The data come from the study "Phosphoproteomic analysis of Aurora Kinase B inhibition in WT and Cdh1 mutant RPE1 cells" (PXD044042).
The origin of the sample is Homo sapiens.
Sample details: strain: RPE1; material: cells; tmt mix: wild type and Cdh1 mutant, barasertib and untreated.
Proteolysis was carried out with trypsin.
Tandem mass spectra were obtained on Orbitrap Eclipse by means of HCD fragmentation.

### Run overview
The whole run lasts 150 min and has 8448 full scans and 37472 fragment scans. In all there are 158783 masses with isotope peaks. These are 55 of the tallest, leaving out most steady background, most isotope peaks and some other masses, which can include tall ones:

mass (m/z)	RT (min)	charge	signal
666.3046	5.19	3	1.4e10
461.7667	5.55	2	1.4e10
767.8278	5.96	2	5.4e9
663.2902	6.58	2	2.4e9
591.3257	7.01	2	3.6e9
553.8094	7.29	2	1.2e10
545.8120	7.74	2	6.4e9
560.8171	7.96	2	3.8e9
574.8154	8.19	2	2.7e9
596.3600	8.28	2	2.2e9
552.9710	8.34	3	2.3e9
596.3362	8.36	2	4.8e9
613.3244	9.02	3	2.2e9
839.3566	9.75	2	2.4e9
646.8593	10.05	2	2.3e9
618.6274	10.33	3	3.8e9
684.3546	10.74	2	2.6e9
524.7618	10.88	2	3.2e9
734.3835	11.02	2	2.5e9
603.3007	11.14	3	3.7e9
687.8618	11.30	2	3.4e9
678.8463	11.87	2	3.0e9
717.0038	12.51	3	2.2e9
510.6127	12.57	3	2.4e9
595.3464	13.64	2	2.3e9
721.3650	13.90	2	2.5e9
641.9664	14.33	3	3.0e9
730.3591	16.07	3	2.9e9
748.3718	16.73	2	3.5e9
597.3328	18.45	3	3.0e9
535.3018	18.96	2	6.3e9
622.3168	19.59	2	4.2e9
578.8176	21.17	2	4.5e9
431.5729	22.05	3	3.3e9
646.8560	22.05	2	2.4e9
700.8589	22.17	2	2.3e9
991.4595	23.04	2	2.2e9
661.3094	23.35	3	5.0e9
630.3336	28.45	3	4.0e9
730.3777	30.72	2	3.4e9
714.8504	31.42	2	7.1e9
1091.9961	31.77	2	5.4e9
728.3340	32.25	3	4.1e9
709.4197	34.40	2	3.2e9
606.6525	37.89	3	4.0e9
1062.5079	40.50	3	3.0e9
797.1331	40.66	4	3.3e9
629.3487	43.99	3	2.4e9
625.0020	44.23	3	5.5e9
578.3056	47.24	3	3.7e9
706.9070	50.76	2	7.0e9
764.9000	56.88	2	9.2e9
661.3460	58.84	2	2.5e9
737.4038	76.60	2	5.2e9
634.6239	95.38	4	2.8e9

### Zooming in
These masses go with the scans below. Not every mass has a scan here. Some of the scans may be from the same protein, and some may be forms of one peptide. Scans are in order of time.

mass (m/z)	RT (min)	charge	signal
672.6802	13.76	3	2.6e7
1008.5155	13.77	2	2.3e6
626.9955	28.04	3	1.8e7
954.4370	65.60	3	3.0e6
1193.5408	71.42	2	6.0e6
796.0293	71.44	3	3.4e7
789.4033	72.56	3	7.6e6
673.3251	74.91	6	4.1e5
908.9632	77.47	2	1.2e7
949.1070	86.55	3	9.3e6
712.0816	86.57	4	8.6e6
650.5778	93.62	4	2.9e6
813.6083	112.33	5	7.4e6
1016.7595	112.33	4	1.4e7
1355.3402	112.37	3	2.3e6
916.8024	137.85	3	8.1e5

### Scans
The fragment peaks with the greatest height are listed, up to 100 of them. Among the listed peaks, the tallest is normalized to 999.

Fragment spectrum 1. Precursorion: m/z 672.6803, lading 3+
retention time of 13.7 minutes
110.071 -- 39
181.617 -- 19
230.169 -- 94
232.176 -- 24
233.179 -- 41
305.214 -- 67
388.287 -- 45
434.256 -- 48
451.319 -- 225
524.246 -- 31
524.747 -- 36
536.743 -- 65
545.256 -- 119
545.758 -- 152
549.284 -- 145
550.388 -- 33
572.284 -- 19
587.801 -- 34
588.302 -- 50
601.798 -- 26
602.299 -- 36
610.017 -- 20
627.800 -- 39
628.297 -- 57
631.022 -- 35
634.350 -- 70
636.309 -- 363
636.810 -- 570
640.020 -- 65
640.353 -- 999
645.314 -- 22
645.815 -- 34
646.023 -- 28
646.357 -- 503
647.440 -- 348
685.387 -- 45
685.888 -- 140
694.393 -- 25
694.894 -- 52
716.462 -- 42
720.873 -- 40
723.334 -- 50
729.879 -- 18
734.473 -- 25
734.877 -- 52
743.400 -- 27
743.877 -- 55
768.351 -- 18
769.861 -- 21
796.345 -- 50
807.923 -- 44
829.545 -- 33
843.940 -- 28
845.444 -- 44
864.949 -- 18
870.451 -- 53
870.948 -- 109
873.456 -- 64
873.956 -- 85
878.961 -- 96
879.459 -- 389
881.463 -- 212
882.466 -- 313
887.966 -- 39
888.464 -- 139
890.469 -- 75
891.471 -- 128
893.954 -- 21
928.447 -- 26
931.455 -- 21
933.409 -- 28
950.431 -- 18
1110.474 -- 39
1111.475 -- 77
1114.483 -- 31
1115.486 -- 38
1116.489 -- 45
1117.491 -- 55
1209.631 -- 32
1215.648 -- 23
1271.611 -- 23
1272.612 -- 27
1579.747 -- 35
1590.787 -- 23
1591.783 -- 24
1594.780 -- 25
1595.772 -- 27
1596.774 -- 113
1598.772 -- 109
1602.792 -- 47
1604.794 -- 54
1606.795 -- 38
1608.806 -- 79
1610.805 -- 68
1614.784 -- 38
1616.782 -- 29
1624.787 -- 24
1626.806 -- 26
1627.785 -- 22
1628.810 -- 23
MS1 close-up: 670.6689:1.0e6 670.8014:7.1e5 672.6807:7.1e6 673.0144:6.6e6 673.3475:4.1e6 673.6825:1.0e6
Explained peaks: 110.071 [Imm-H], 305.214 [intact tag], 434.256 [b1], 451.319 [y1], 536.743 [b6-17(2+)], 545.256 [b6(2+)], 545.758 [b6(2+) M+1], 549.284 [b2], 550.388 [y2], 601.798 [b7(2+)], 602.299 [b7(2+) M+1], 636.309 [b3], 640.020 [prec-98(3+)], 647.440 [y3], 685.387 [y9-98(2+)], 716.462 [y4-98], 768.351 [a4], 796.345 [b4], 829.545 [y5-98], 933.409 [b5], 1271.611 [b8-98], 1272.612 [b8-98 M+1]
Proposed peptide: (+304.21)-EDSC(+57.02)HRLS(+79.97)PVK(+304.21) (confident, 99%)
Protein: Leucine-rich repeat and calponin homology domain-containing protein 1 (LRCH1, Q9Y2L9)

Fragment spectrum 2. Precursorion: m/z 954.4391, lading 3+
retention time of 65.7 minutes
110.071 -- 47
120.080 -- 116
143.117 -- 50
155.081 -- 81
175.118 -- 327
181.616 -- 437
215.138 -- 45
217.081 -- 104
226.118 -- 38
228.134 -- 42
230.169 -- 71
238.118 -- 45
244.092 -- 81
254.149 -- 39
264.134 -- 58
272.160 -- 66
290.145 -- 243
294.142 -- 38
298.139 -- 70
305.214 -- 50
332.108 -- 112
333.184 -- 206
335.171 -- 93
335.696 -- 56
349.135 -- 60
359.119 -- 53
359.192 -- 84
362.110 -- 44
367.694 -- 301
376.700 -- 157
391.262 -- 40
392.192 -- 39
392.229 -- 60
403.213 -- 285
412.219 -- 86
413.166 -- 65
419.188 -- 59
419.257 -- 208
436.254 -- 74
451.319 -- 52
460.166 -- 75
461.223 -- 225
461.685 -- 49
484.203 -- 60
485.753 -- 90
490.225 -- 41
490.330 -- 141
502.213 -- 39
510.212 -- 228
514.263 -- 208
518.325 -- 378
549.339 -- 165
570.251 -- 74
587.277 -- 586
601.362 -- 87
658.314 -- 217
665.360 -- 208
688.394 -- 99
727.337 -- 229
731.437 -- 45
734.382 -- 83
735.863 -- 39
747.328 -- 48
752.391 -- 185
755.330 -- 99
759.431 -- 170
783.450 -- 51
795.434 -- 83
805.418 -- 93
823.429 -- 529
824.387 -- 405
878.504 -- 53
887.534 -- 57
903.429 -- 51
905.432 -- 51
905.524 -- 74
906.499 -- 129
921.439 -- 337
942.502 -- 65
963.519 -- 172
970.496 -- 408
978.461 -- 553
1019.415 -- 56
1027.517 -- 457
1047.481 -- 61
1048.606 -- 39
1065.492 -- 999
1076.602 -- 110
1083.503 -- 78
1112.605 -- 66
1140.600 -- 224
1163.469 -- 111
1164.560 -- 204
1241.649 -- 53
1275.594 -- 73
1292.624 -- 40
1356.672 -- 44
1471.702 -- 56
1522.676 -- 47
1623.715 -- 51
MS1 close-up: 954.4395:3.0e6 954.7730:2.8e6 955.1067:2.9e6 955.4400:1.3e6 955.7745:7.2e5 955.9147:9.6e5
Explained peaks: 120.080 [Imm-F], 155.081 [internal GP], 175.118 [y1], 215.138 [internal LT], 217.081 [internal TD], 228.134 [internal QV], 244.092 [internal DQ], 254.149 [internal GLT-18], 272.160 [internal GLT], 290.145 [y2], 294.142 [y5(2+)], 298.139 [internal PAE], 305.214 [intact tag], 332.108 [internal TDD], 359.119 [internal DDQ], 362.110 [internal PPS(+79.97)], 391.262 [a1], 413.166 [internal PAED], 419.188 [y3], 419.257 [b1], 460.166 [internal TDDQ], 461.223 [y9-98(2+)], 461.685 [y8(2+)], 490.225 [y4], 490.330 [a2], 510.212 [y9(2+)], 518.325 [b2], 570.251 [y5-17], 587.277 [y5], 601.362 [b3-64], 658.314 [y6], 665.360 [b3], 688.394 [b4-64], 727.337 [y7-98], 734.382 [b4-18], 752.391 [b4], 759.431 [b5-64], 795.434 [a5], 805.418 [b5-18], 823.429 [b5], 824.387 [y8-98], 906.499 [b6-64], 921.439 [y9-98], 942.502 [a6], 963.519 [b7-64], 970.496 [b6], 978.461 [y10-98], 1019.415 [y9], 1027.517 [b7], 1065.492 [y11-98], 1076.602 [b8-64], 1112.605 [a8], 1140.600 [b8], 1163.469 [y11], 1164.560 [y12-98], 1241.649 [b9], 1292.624 [y13-98], 1356.672 [b10], 1471.702 [b11], 1522.676 [y15-98], 1623.715 [y16-98]
Proposed peptide: (+304.21)-NVM(+15.99)SAFGLTDDQVSGPPS(+79.97)APAEDR (confident, 99%)
Protein: Protein TFG (TFG, Q92734)

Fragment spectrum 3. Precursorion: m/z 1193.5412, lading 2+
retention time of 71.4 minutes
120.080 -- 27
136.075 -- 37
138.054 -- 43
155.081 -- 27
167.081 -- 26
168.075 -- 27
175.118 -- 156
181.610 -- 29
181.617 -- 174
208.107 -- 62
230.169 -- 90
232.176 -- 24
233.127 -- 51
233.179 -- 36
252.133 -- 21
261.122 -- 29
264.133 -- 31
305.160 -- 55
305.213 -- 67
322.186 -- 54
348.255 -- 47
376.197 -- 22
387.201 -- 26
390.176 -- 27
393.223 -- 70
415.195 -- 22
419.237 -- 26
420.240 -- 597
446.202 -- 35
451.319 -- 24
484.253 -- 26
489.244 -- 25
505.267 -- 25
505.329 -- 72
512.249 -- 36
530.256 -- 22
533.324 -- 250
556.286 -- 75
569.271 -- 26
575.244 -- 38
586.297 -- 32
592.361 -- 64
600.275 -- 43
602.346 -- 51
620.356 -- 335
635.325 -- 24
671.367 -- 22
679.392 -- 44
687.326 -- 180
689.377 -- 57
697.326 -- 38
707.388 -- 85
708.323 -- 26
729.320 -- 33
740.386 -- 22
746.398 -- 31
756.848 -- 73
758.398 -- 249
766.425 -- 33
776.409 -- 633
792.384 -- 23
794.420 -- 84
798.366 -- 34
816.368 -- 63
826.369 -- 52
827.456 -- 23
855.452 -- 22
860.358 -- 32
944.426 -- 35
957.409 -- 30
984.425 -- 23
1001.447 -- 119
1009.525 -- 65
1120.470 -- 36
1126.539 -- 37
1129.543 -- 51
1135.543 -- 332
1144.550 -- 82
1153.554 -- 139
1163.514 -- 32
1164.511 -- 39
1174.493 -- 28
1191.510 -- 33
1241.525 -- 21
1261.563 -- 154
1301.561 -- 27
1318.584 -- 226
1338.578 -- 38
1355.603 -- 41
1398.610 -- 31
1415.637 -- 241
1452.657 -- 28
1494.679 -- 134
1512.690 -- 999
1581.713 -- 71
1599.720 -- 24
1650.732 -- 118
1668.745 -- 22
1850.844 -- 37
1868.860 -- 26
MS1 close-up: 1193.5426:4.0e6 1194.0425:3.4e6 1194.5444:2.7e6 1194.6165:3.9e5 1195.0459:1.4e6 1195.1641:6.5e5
Explained peaks: 120.080 [Imm-F], 136.075 [Imm-Y], 155.081 [internal PG], 175.118 [y1], 233.127 [internal PY-28], 252.133 [internal PPG], 261.122 [internal PY], 305.160 [y2-17], 305.213 [intact tag], 322.186 [y2], 376.197 [y3-17], 393.223 [y3], 415.195 [internal PGPY], 420.240 [b1], 446.202 [internal PYGQ], 505.329 [a2], 512.249 [internal PPGPY], 533.324 [b2], 556.286 [y4], 569.271 [internal PPGPYG], 575.244 [internal PYGQE], 592.361 [a3], 600.275 [internal PGPYGQ], 602.346 [b3-18], 620.356 [b3], 679.392 [a4], 687.326 [y5], 689.377 [b4-18], 707.388 [b4], 708.323 [y12(2+)], 756.848 [y13(2+)], 776.409 [b5-98], 798.366 [y6-18], 816.368 [y6], 944.426 [y7], 984.425 [y8-17], 1001.447 [y8], 1144.550 [prec-98(2+)], 1164.511 [y9], 1261.563 [y10], 1301.561 [y11-17], 1318.584 [y11], 1398.610 [y12-17], 1415.637 [y12], 1494.679 [y13-18], 1512.690 [y13], 1581.713 [y14-98], 1668.745 [y15-98], 1868.860 [y17-98]
Proposed peptide: (+304.21)-DLSSS(+79.97)PPGPYGQEMYAFR (confident, 98%)
Protein: 5'-AMP-activated protein kinase subunit beta-2 (PRKAB2, O43741)

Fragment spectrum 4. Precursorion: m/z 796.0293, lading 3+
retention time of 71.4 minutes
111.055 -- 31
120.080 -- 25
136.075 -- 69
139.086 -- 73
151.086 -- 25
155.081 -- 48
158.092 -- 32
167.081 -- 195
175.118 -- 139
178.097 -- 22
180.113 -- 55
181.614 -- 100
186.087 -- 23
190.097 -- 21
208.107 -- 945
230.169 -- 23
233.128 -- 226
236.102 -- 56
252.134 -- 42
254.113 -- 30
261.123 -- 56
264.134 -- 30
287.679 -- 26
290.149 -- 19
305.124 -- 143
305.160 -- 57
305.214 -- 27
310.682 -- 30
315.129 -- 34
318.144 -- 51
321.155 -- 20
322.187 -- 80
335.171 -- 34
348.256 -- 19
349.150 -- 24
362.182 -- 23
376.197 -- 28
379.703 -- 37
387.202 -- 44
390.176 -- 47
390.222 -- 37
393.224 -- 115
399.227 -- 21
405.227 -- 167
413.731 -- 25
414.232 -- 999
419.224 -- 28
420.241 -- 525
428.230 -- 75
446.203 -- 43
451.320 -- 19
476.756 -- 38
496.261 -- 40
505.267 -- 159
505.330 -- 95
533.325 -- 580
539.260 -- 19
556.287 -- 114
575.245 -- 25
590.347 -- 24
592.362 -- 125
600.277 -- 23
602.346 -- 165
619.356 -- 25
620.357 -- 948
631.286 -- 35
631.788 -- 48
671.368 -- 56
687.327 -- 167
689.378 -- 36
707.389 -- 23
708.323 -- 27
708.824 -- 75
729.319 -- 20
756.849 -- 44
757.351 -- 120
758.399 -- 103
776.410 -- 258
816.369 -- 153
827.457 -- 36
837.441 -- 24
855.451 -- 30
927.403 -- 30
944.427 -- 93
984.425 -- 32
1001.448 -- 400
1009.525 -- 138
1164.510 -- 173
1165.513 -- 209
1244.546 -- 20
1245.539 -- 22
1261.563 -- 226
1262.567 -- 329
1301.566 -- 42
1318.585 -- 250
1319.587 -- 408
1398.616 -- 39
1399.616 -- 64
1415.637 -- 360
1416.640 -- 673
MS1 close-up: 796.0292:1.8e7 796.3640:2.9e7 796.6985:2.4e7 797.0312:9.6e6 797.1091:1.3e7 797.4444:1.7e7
Same neutral mass as scan 3, in a different charge state and at about the same time. The peaks in common include that scan's y7, y8, y9, y10, y11, y12, y12(2+) and y13(2+).
Explained peaks: 120.080 [Imm-F], 136.075 [Imm-Y], 155.081 [internal PG], 158.092 [y1-17], 175.118 [y1], 186.087 [internal GQ], 233.128 [internal PY-28], 252.134 [internal PPG], 261.123 [internal PY], 305.160 [y2-17], 305.214 [intact tag], 315.129 [internal GQE], 318.144 [internal GPY], 322.187 [y2], 349.150 [internal YGQ], 376.197 [y3-17], 393.224 [y3], 420.241 [b1], 446.203 [internal PYGQ], 505.330 [a2], 533.325 [b2], 539.260 [y4-17], 556.287 [y4], 575.245 [internal PYGQE], 592.362 [a3], 600.277 [internal PGPYGQ], 602.346 [b3-18], 620.357 [b3], 631.286 [y10(2+)], 631.788 [y10(2+) M+1], 687.327 [y5], 689.378 [b4-18], 707.389 [b4], 708.323 [y12(2+)], 756.849 [y13(2+)], 776.410 [b5-98], 816.369 [y6], 927.403 [y7-17], 944.427 [y7], 984.425 [y8-17], 1001.448 [y8], 1164.510 [y9], 1165.513 [y9 M+1], 1244.546 [y10-17], 1245.539 [y10-17 M+1], 1261.563 [y10], 1262.567 [y10 M+1], 1301.566 [y11-17], 1318.585 [y11], 1398.616 [y12-17], 1399.616 [y12-17 M+1], 1415.637 [y12]
Proposed peptide: (+304.21)-DLSSS(+79.97)PPGPYGQEMYAFR (confident, 98%)
Protein: 5'-AMP-activated protein kinase subunit beta-2 (PRKAB2, O43741)

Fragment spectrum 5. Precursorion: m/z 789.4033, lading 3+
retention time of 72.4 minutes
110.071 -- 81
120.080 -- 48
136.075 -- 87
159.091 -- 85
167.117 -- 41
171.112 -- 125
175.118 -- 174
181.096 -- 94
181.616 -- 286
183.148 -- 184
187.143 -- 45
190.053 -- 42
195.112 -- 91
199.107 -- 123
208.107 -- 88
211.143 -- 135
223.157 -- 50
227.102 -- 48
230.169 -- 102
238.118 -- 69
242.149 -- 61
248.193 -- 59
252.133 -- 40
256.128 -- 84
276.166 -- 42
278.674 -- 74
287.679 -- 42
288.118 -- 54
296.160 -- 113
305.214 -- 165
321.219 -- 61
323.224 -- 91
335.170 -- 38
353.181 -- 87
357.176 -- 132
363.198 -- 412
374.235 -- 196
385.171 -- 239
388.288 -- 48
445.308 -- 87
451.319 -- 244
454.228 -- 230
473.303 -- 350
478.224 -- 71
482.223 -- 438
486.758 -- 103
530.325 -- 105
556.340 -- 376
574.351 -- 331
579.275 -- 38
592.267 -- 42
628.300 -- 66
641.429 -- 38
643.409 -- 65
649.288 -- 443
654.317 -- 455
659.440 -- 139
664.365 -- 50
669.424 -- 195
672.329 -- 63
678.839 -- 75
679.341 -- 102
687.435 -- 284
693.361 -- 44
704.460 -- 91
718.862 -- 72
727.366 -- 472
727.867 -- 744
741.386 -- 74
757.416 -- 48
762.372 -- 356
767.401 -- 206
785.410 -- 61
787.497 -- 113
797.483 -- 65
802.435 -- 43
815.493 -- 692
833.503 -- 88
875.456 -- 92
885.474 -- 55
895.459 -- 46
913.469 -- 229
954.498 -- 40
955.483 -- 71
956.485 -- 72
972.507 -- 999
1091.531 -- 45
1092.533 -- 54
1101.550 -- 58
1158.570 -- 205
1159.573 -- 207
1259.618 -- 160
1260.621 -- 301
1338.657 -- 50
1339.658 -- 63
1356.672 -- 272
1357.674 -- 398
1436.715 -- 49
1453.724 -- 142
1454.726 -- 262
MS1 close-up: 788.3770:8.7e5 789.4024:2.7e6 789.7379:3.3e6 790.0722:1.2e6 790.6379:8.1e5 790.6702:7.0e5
Explained peaks: 167.117 [internal PP-28], 171.112 [internal LG], 175.118 [y1], 181.096 [internal PT-18], 183.148 [internal PL-28], 195.112 [internal PP], 199.107 [internal PT], 211.143 [internal PL], 227.102 [internal EP], 238.118 [internal PTG-18], 242.149 [internal IQ], 256.128 [internal PTG], 276.166 [y2], 288.118 [internal TGE], 296.160 [internal PPT], 305.214 [intact tag], 353.181 [internal PPTG], 363.198 [y3], 385.171 [internal PTGE], 473.303 [b2-98], 478.224 [y4], 482.223 [internal PPTGE], 486.758 [y9(2+)], 574.351 [b3-98], 579.275 [internal PPTGEP], 592.267 [y5], 649.288 [y6], 654.317 [b3-18], 672.329 [b3], 678.839 [y13(2+)], 679.341 [y13(2+) M+1], 687.435 [b4-98], 727.366 [y14(2+)], 727.867 [y14(2+) M+1], 757.416 [a4], 762.372 [y7], 767.401 [b4-18], 785.410 [b4], 815.493 [b5-98], 875.456 [y8], 885.474 [a5], 895.459 [b5-18], 913.469 [b5], 954.498 [y9-18], 955.483 [y9-17], 956.485 [y9-17 M+1], 972.507 [y9], 1101.550 [y10], 1158.570 [y11], 1159.573 [y11 M+1], 1259.618 [y12], 1338.657 [y13-18], 1339.658 [y13-18 M+1], 1356.672 [y13], 1357.674 [y13 M+1], 1453.724 [y14]
Proposed peptide: (+304.21)-S(+79.97)VTIQPPTGEPLLGNDSTR (confident, 99%)
Protein: Vang-like protein 1 (VANGL1, Q8TAA9)

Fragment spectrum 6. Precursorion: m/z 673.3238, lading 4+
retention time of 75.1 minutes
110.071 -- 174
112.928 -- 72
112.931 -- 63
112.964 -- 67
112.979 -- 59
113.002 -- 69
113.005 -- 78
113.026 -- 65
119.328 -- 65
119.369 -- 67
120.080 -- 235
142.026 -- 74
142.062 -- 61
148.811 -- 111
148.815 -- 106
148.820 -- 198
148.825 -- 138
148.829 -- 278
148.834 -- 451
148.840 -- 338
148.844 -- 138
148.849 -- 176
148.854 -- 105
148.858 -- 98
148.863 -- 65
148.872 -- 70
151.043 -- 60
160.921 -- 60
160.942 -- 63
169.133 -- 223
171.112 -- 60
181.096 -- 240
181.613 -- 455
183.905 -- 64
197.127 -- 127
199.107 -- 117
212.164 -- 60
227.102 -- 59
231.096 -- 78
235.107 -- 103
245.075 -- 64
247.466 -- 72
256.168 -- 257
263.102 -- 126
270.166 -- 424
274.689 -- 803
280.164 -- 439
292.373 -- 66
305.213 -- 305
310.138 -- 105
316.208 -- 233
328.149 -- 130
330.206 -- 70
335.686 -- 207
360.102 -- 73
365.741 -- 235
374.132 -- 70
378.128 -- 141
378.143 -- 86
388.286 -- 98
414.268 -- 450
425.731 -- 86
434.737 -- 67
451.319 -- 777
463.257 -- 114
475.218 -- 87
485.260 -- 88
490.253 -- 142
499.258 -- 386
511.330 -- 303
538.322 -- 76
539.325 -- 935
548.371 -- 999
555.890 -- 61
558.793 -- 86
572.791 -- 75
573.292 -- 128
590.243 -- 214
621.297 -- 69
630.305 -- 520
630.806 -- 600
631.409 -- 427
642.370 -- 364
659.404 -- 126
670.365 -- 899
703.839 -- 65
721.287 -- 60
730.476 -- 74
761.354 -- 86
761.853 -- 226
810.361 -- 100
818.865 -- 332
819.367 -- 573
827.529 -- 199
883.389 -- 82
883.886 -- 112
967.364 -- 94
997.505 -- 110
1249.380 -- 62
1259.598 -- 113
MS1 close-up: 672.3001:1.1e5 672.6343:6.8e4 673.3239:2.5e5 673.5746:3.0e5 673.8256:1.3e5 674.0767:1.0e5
Explained peaks: none made
Proposed peptide: no confident match

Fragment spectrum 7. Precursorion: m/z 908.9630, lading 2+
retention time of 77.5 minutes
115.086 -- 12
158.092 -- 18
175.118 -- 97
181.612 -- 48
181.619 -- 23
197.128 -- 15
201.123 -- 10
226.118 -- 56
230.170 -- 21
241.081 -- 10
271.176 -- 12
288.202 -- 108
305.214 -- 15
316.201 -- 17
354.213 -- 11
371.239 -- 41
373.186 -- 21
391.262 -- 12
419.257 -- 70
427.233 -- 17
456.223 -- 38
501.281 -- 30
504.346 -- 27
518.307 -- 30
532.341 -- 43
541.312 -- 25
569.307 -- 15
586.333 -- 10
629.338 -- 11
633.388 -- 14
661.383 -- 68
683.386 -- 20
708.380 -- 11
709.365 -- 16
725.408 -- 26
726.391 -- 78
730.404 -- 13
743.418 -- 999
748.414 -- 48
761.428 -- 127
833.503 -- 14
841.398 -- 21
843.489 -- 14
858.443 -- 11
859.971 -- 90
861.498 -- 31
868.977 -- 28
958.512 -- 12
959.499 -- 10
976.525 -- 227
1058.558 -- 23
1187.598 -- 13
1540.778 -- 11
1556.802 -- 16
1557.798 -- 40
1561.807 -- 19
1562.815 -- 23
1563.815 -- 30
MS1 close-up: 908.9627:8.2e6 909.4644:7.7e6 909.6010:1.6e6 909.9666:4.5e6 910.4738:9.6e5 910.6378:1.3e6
Explained peaks: 158.092 [y1-17], 175.118 [y1], 201.123 [internal SI], 226.118 [internal PQ], 271.176 [y2-17], 288.202 [y2], 305.214 [intact tag], 371.239 [y3-98], 373.186 [internal PQF], 391.262 [a1], 419.257 [b1], 504.346 [a2], 518.307 [y4-98], 532.341 [b2], 633.388 [a3], 661.383 [b3], 730.404 [b4-18], 743.418 [y6-98], 748.414 [b4], 833.503 [a5], 841.398 [y6], 843.489 [b5-18], 858.443 [y7-98], 859.971 [prec-98(2+)], 861.498 [b5], 958.512 [b6-18], 959.499 [b6-17], 976.525 [b6], 1058.558 [y9-98], 1187.598 [y10-98]
Proposed peptide: (+304.21)-NLESIDPQFT(+79.97)IR (confident, 99%)
Protein: Leucine-rich repeat and calponin homology domain-containing protein 1 (LRCH1, Q9Y2L9)

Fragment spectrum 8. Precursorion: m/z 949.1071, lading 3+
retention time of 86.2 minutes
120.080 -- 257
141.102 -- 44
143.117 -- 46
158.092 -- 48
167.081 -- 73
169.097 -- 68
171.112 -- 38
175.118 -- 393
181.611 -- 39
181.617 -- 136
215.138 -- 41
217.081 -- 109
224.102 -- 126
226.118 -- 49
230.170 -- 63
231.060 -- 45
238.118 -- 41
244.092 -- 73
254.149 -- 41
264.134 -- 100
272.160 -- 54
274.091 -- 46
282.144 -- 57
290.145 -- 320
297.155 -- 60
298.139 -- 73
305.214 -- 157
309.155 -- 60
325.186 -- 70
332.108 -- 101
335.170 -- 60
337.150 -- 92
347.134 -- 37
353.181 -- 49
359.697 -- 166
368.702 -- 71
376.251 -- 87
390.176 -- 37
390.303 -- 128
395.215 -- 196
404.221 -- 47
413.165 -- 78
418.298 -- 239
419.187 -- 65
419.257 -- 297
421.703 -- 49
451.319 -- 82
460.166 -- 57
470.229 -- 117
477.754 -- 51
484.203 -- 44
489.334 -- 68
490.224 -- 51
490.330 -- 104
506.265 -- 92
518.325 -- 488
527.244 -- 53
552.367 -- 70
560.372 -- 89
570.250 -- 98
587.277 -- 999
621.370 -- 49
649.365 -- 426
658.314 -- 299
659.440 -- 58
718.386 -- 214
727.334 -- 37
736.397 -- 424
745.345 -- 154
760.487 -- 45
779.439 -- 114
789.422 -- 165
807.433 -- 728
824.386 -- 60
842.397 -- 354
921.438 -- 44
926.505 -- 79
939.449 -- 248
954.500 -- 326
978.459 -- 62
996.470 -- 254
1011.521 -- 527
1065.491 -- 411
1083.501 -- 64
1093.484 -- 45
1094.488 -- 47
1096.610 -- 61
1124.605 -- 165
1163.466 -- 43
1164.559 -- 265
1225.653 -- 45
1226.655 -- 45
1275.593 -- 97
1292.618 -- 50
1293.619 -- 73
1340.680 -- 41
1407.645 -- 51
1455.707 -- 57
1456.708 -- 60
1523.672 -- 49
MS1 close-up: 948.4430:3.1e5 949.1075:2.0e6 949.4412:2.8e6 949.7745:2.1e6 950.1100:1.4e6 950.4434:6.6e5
Against scan 2, the neutral mass is about 16.00 Da lighter. The peaks in common include that scan's b2, y1, y2, y3, y4, y5, y6 and y11. Shifted by that mass: that scan's b3 to 649.365, b4 to 736.397, b5 to 807.433, b6 to 954.500, b7 to 1011.521.
Explained peaks: 120.080 [Imm-F], 141.102 [internal AP-28], 143.117 [internal GL-28], 158.092 [y1-17], 169.097 [internal AP], 171.112 [internal GL], 175.118 [y1], 215.138 [internal LT], 217.081 [internal TD], 231.060 [internal DD], 244.092 [internal DQ], 254.149 [internal GLT-18], 264.134 [internal PPS-18], 272.160 [internal GLT], 282.144 [internal PPS], 290.145 [y2], 298.139 [internal PAE], 305.214 [intact tag], 332.108 [internal TDD], 353.181 [internal PPSA], 413.165 [internal PAED], 419.187 [y3], 419.257 [b1], 421.703 [y8(2+)], 460.166 [internal TDDQ], 470.229 [y9(2+)], 490.224 [y4], 490.330 [a2], 518.325 [b2], 570.250 [y5-17], 587.277 [y5], 621.370 [a3], 649.365 [b3], 658.314 [y6], 718.386 [b4-18], 727.334 [y7-18], 736.397 [b4], 745.345 [y7], 779.439 [a5], 789.422 [b5-18], 807.433 [b5], 824.386 [y8-18], 842.397 [y8], 921.438 [y9-18], 926.505 [a6], 939.449 [y9], 954.500 [b6], 978.459 [y10-18], 996.470 [y10], 1011.521 [b7], 1065.491 [y11-98], 1096.610 [a8], 1124.605 [b8], 1163.466 [y11], 1164.559 [y12-98], 1225.653 [b9], 1226.655 [b9 M+1], 1292.618 [y13-98], 1293.619 [y13-98 M+1], 1340.680 [b10], 1407.645 [y14-98], 1455.707 [b11], 1456.708 [b11 M+1]
Proposed peptide: (+304.21)-NVMSAFGLTDDQVS(+79.97)GPPSAPAEDR (confident, 99%)
Protein: Protein TFG (TFG, Q92734)

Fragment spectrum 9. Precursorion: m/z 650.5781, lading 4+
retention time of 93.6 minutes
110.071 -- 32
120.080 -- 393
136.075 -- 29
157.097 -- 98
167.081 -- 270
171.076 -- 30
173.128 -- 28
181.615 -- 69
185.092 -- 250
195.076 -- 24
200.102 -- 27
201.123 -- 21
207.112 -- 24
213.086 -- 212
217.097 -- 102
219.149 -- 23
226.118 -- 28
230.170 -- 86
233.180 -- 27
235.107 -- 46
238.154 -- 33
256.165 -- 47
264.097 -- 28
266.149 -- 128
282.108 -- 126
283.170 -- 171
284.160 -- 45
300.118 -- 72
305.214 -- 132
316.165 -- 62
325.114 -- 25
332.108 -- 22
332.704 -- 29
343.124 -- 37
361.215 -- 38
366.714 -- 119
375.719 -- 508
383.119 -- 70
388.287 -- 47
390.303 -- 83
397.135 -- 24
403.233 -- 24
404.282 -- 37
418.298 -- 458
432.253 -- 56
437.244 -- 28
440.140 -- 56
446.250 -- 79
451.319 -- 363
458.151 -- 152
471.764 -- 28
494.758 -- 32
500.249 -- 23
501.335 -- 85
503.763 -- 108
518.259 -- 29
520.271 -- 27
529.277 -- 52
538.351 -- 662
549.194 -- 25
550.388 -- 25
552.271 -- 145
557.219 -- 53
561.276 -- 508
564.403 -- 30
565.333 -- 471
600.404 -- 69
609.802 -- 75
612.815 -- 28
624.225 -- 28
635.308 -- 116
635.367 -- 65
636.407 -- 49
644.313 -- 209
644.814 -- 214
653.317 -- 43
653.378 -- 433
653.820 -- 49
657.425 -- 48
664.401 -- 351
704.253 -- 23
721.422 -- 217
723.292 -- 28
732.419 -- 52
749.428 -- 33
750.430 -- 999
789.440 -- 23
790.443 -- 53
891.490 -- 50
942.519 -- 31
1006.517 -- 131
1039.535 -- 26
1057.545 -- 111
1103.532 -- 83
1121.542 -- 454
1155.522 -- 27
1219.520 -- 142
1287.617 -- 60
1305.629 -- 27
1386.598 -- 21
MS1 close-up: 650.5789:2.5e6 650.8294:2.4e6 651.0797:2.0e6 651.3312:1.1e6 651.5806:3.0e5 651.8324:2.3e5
Explained peaks: 120.080 [Imm-F], 157.097 [internal VG], 167.081 [internal PS-18], 173.128 [internal SL-28], 185.092 [internal PS], 201.123 [internal SL], 207.112 [internal FS-28], 213.086 [internal DP], 217.097 [internal FS-18], 235.107 [internal FS], 266.149 [internal PSV-18], 282.108 [internal DPS-18], 284.160 [internal PSV], 300.118 [internal DPS], 305.214 [intact tag], 332.108 [internal TDD], 366.714 [y4-18(2+)], 375.719 [y4(2+)], 390.303 [a1], 418.298 [b1], 451.319 [y1], 501.335 [b2-64], 518.259 [internal PSVFS], 538.351 [y2], 565.333 [b2], 600.404 [b3-64], 635.367 [y3-18], 636.407 [a3], 653.378 [y3], 657.425 [b4-64], 664.401 [b3], 721.422 [b4], 732.419 [y4-18], 750.430 [y4], 790.443 [b5-98], 891.490 [b6-98], 1006.517 [b7-98], 1121.542 [b8-98], 1155.522 [b8-64], 1219.520 [b8], 1305.629 [b10-98]
Proposed peptide: (+304.21)-IM(+15.99)VGS(+79.97)TDDPSVFSLPDSK(+304.21) (likely, 80%) / (+304.21)-IM(+15.99)VGST(+79.97)DDPSVFSLPDSK(+304.21) (unlikely, 15%)
The fragments leave the site open.
Protein: 5'-AMP-activated protein kinase subunit beta-2 (PRKAB2, O43741)

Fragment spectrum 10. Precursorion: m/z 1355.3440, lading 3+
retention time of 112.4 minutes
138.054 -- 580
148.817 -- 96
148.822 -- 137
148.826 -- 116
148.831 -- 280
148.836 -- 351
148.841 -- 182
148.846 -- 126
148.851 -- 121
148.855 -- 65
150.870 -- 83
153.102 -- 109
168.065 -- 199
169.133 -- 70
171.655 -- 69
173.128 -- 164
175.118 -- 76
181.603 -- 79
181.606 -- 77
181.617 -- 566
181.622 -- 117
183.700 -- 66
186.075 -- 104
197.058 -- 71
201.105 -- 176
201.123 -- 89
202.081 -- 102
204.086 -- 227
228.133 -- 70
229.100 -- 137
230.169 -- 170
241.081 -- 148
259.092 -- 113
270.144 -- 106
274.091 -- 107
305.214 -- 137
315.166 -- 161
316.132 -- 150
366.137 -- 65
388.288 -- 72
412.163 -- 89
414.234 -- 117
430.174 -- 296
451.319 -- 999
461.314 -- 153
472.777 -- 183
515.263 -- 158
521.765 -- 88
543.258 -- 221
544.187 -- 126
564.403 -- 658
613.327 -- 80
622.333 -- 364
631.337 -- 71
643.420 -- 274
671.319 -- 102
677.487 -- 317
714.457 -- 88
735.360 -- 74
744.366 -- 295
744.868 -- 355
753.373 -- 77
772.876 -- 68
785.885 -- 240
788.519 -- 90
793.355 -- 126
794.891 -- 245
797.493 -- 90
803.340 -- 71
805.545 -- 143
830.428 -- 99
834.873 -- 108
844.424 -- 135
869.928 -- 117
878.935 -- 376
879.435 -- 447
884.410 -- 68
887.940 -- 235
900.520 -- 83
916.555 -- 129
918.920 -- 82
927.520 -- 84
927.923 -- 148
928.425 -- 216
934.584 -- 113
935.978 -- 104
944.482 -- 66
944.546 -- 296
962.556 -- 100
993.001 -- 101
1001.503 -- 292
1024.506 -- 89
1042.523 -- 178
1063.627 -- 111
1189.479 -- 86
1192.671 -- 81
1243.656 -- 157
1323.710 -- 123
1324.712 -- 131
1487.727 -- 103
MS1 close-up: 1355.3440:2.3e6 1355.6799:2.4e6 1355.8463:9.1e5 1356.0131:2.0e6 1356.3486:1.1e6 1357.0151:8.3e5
Explained peaks: 305.214 [intact tag], 315.166 [internal SLN], 316.132 [internal PMS], 414.234 [internal VSLN], 430.174 [internal PMSN], 451.319 [y1], 461.314 [b1], 472.777 [b6-98(2+)], 521.765 [b6(2+)], 543.258 [internal PMSNI], 544.187 [internal PSDED], 564.403 [y2], 622.333 [b9-98(2+)], 643.420 [b3-98], 671.319 [b9(2+)], 677.487 [y3], 714.457 [b4-98], 744.366 [b11-98(2+)], 744.868 [b11-98(2+) M+1], 788.519 [y4-17], 793.355 [b11(2+)], 794.891 [b12-98(2+)], 805.545 [y4], 834.873 [b12-18(2+)], 844.424 [b13-98(2+)], 884.410 [b13-18(2+)], 887.940 [b14-98(2+)], 927.923 [b14-18(2+)], 928.425 [b14-18(2+) M+1], 934.584 [y5], 944.482 [b15-98(2+)], 944.546 [b6-98], 1001.503 [b16-98(2+)], 1024.506 [b6-18], 1042.523 [b6], 1063.627 [y6], 1192.671 [y7], 1243.656 [b9-98], 1323.710 [y8], 1324.712 [y8 M+1], 1487.727 [b11-98]
Proposed peptide: (+304.21)-RLS(+79.97)ATEPSDEDTVSLNVPMSNIMEEEQIIK(+304.21) (probable, 85%) / (+304.21)-RLSAT(+79.97)EPSDEDTVSLNVPMSNIMEEEQIIK(+304.21) (unlikely, 10%)
The fragments leave the site open.
Protein: Leucine-rich repeat and calponin homology domain-containing protein 1 (LRCH1, Q9Y2L9)

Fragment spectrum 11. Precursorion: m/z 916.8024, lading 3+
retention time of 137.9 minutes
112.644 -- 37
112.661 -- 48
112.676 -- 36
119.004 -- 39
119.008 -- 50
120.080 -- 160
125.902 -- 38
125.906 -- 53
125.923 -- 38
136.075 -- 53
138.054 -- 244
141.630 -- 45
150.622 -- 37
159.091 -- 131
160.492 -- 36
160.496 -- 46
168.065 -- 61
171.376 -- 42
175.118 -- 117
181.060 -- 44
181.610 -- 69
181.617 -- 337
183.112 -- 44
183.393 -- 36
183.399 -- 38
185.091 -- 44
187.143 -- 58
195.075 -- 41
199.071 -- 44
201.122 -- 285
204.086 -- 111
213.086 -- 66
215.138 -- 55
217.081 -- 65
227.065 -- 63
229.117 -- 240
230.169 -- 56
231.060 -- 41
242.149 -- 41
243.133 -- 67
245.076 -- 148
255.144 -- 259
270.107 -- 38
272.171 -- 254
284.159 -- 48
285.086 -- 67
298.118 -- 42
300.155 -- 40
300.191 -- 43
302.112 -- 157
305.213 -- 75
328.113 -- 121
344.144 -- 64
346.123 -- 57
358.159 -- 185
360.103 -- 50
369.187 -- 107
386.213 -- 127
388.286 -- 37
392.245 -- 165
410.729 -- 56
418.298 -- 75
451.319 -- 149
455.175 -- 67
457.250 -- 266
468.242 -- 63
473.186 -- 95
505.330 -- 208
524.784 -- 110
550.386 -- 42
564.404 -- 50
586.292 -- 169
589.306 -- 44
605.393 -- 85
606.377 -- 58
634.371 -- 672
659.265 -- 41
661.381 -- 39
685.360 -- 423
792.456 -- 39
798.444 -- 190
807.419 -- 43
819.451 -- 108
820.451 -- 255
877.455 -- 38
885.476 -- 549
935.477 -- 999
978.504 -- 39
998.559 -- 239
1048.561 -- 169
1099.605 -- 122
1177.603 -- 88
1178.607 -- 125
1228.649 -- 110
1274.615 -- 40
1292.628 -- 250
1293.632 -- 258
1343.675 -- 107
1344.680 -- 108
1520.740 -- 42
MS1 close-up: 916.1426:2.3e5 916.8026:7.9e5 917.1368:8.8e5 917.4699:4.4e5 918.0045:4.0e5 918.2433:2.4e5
Explained peaks: 159.091 [Imm-W], 175.118 [y1], 183.112 [internal IS-18], 187.143 [internal TI-28], 201.122 [internal IS], 215.138 [internal TI], 217.081 [internal ED-28], 227.065 [internal ED-18], 229.117 [internal DL], 243.133 [internal IE], 245.076 [internal ED], 255.144 [y2-17], 272.171 [y2], 300.155 [internal VEA], 300.191 [internal SIV], 302.112 [internal WD], 305.213 [intact tag], 328.113 [internal DET-18], 344.144 [internal DLD], 346.123 [internal DET], 358.159 [internal DLE], 369.187 [y3-17], 386.213 [y3], 392.245 [b1], 457.250 [y4], 473.186 [internal DLED], 505.330 [b2], 586.292 [y5], 606.377 [a3], 634.371 [b3], 685.360 [y6], 792.456 [a4], 798.444 [y7], 820.451 [b4], 885.476 [y8], 935.477 [b5], 998.559 [y9], 1048.561 [b6], 1099.605 [y10], 1177.603 [b7], 1178.607 [b7 M+1], 1228.649 [y11], 1274.615 [b8-18], 1292.628 [b8], 1293.632 [b8 M+1], 1343.675 [y12], 1344.680 [y12 M+1], 1520.740 [b10]
Proposed peptide: (+304.21)-SIEWDLEDLDETISIVEANPR (confident, 99%)
Protein: Syntaxin-6 (STX6, O43752)

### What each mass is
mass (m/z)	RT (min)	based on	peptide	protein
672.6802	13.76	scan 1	(+304.21)-EDSC(+57.02)HRLS(+79.97)PVK(+304.21)	LRCH1
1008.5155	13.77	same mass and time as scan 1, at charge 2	(+304.21)-EDSC(+57.02)HRLS(+79.97)PVK(+304.21)	LRCH1
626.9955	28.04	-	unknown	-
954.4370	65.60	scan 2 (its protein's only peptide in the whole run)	(+304.21)-NVM(+15.99)SAFGLTDDQVSGPPS(+79.97)APAEDR	TFG (rests on one peptide)
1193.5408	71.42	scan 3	(+304.21)-DLSSS(+79.97)PPGPYGQEMYAFR	PRKAB2
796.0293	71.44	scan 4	(+304.21)-DLSSS(+79.97)PPGPYGQEMYAFR	PRKAB2
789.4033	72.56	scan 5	(+304.21)-S(+79.97)VTIQPPTGEPLLGNDSTR	VANGL1
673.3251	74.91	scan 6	unknown	-
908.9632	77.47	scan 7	(+304.21)-NLESIDPQFT(+79.97)IR	LRCH1
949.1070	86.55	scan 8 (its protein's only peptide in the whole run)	(+304.21)-NVMSAFGLTDDQVS(+79.97)GPPSAPAEDR	TFG (rests on one peptide)
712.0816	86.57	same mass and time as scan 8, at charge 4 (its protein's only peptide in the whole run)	(+304.21)-NVMSAFGLTDDQVS(+79.97)GPPSAPAEDR	TFG (rests on one peptide)
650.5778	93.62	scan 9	(+304.21)-IM(+15.99)VGS(+79.97)TDDPSVFSLPDSK(+304.21) (site uncertain)	PRKAB2
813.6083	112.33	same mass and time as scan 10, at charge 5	(+304.21)-RLS(+79.97)ATEPSDEDTVSLNVPMSNIMEEEQIIK(+304.21) (site uncertain)	LRCH1
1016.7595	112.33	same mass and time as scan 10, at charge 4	(+304.21)-RLS(+79.97)ATEPSDEDTVSLNVPMSNIMEEEQIIK(+304.21) (site uncertain)	LRCH1
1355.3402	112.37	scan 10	(+304.21)-RLS(+79.97)ATEPSDEDTVSLNVPMSNIMEEEQIIK(+304.21) (site uncertain)	LRCH1
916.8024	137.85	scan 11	(+304.21)-SIEWDLEDLDETISIVEANPR	STX6

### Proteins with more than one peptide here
- Scans 1, 7 and 10: 3 peptides of Leucine-rich repeat and calponin homology domain-containing protein 1 (LRCH1, Q9Y2L9). These scans cover residues 333-373 and 559-570 of its 728 residues.
- Scans 3, 4 and 9: 2 peptides of 5'-AMP-activated protein kinase subunit beta-2 (PRKAB2, O43741). These scans cover residues 35-52 and 180-197 of its 272 residues.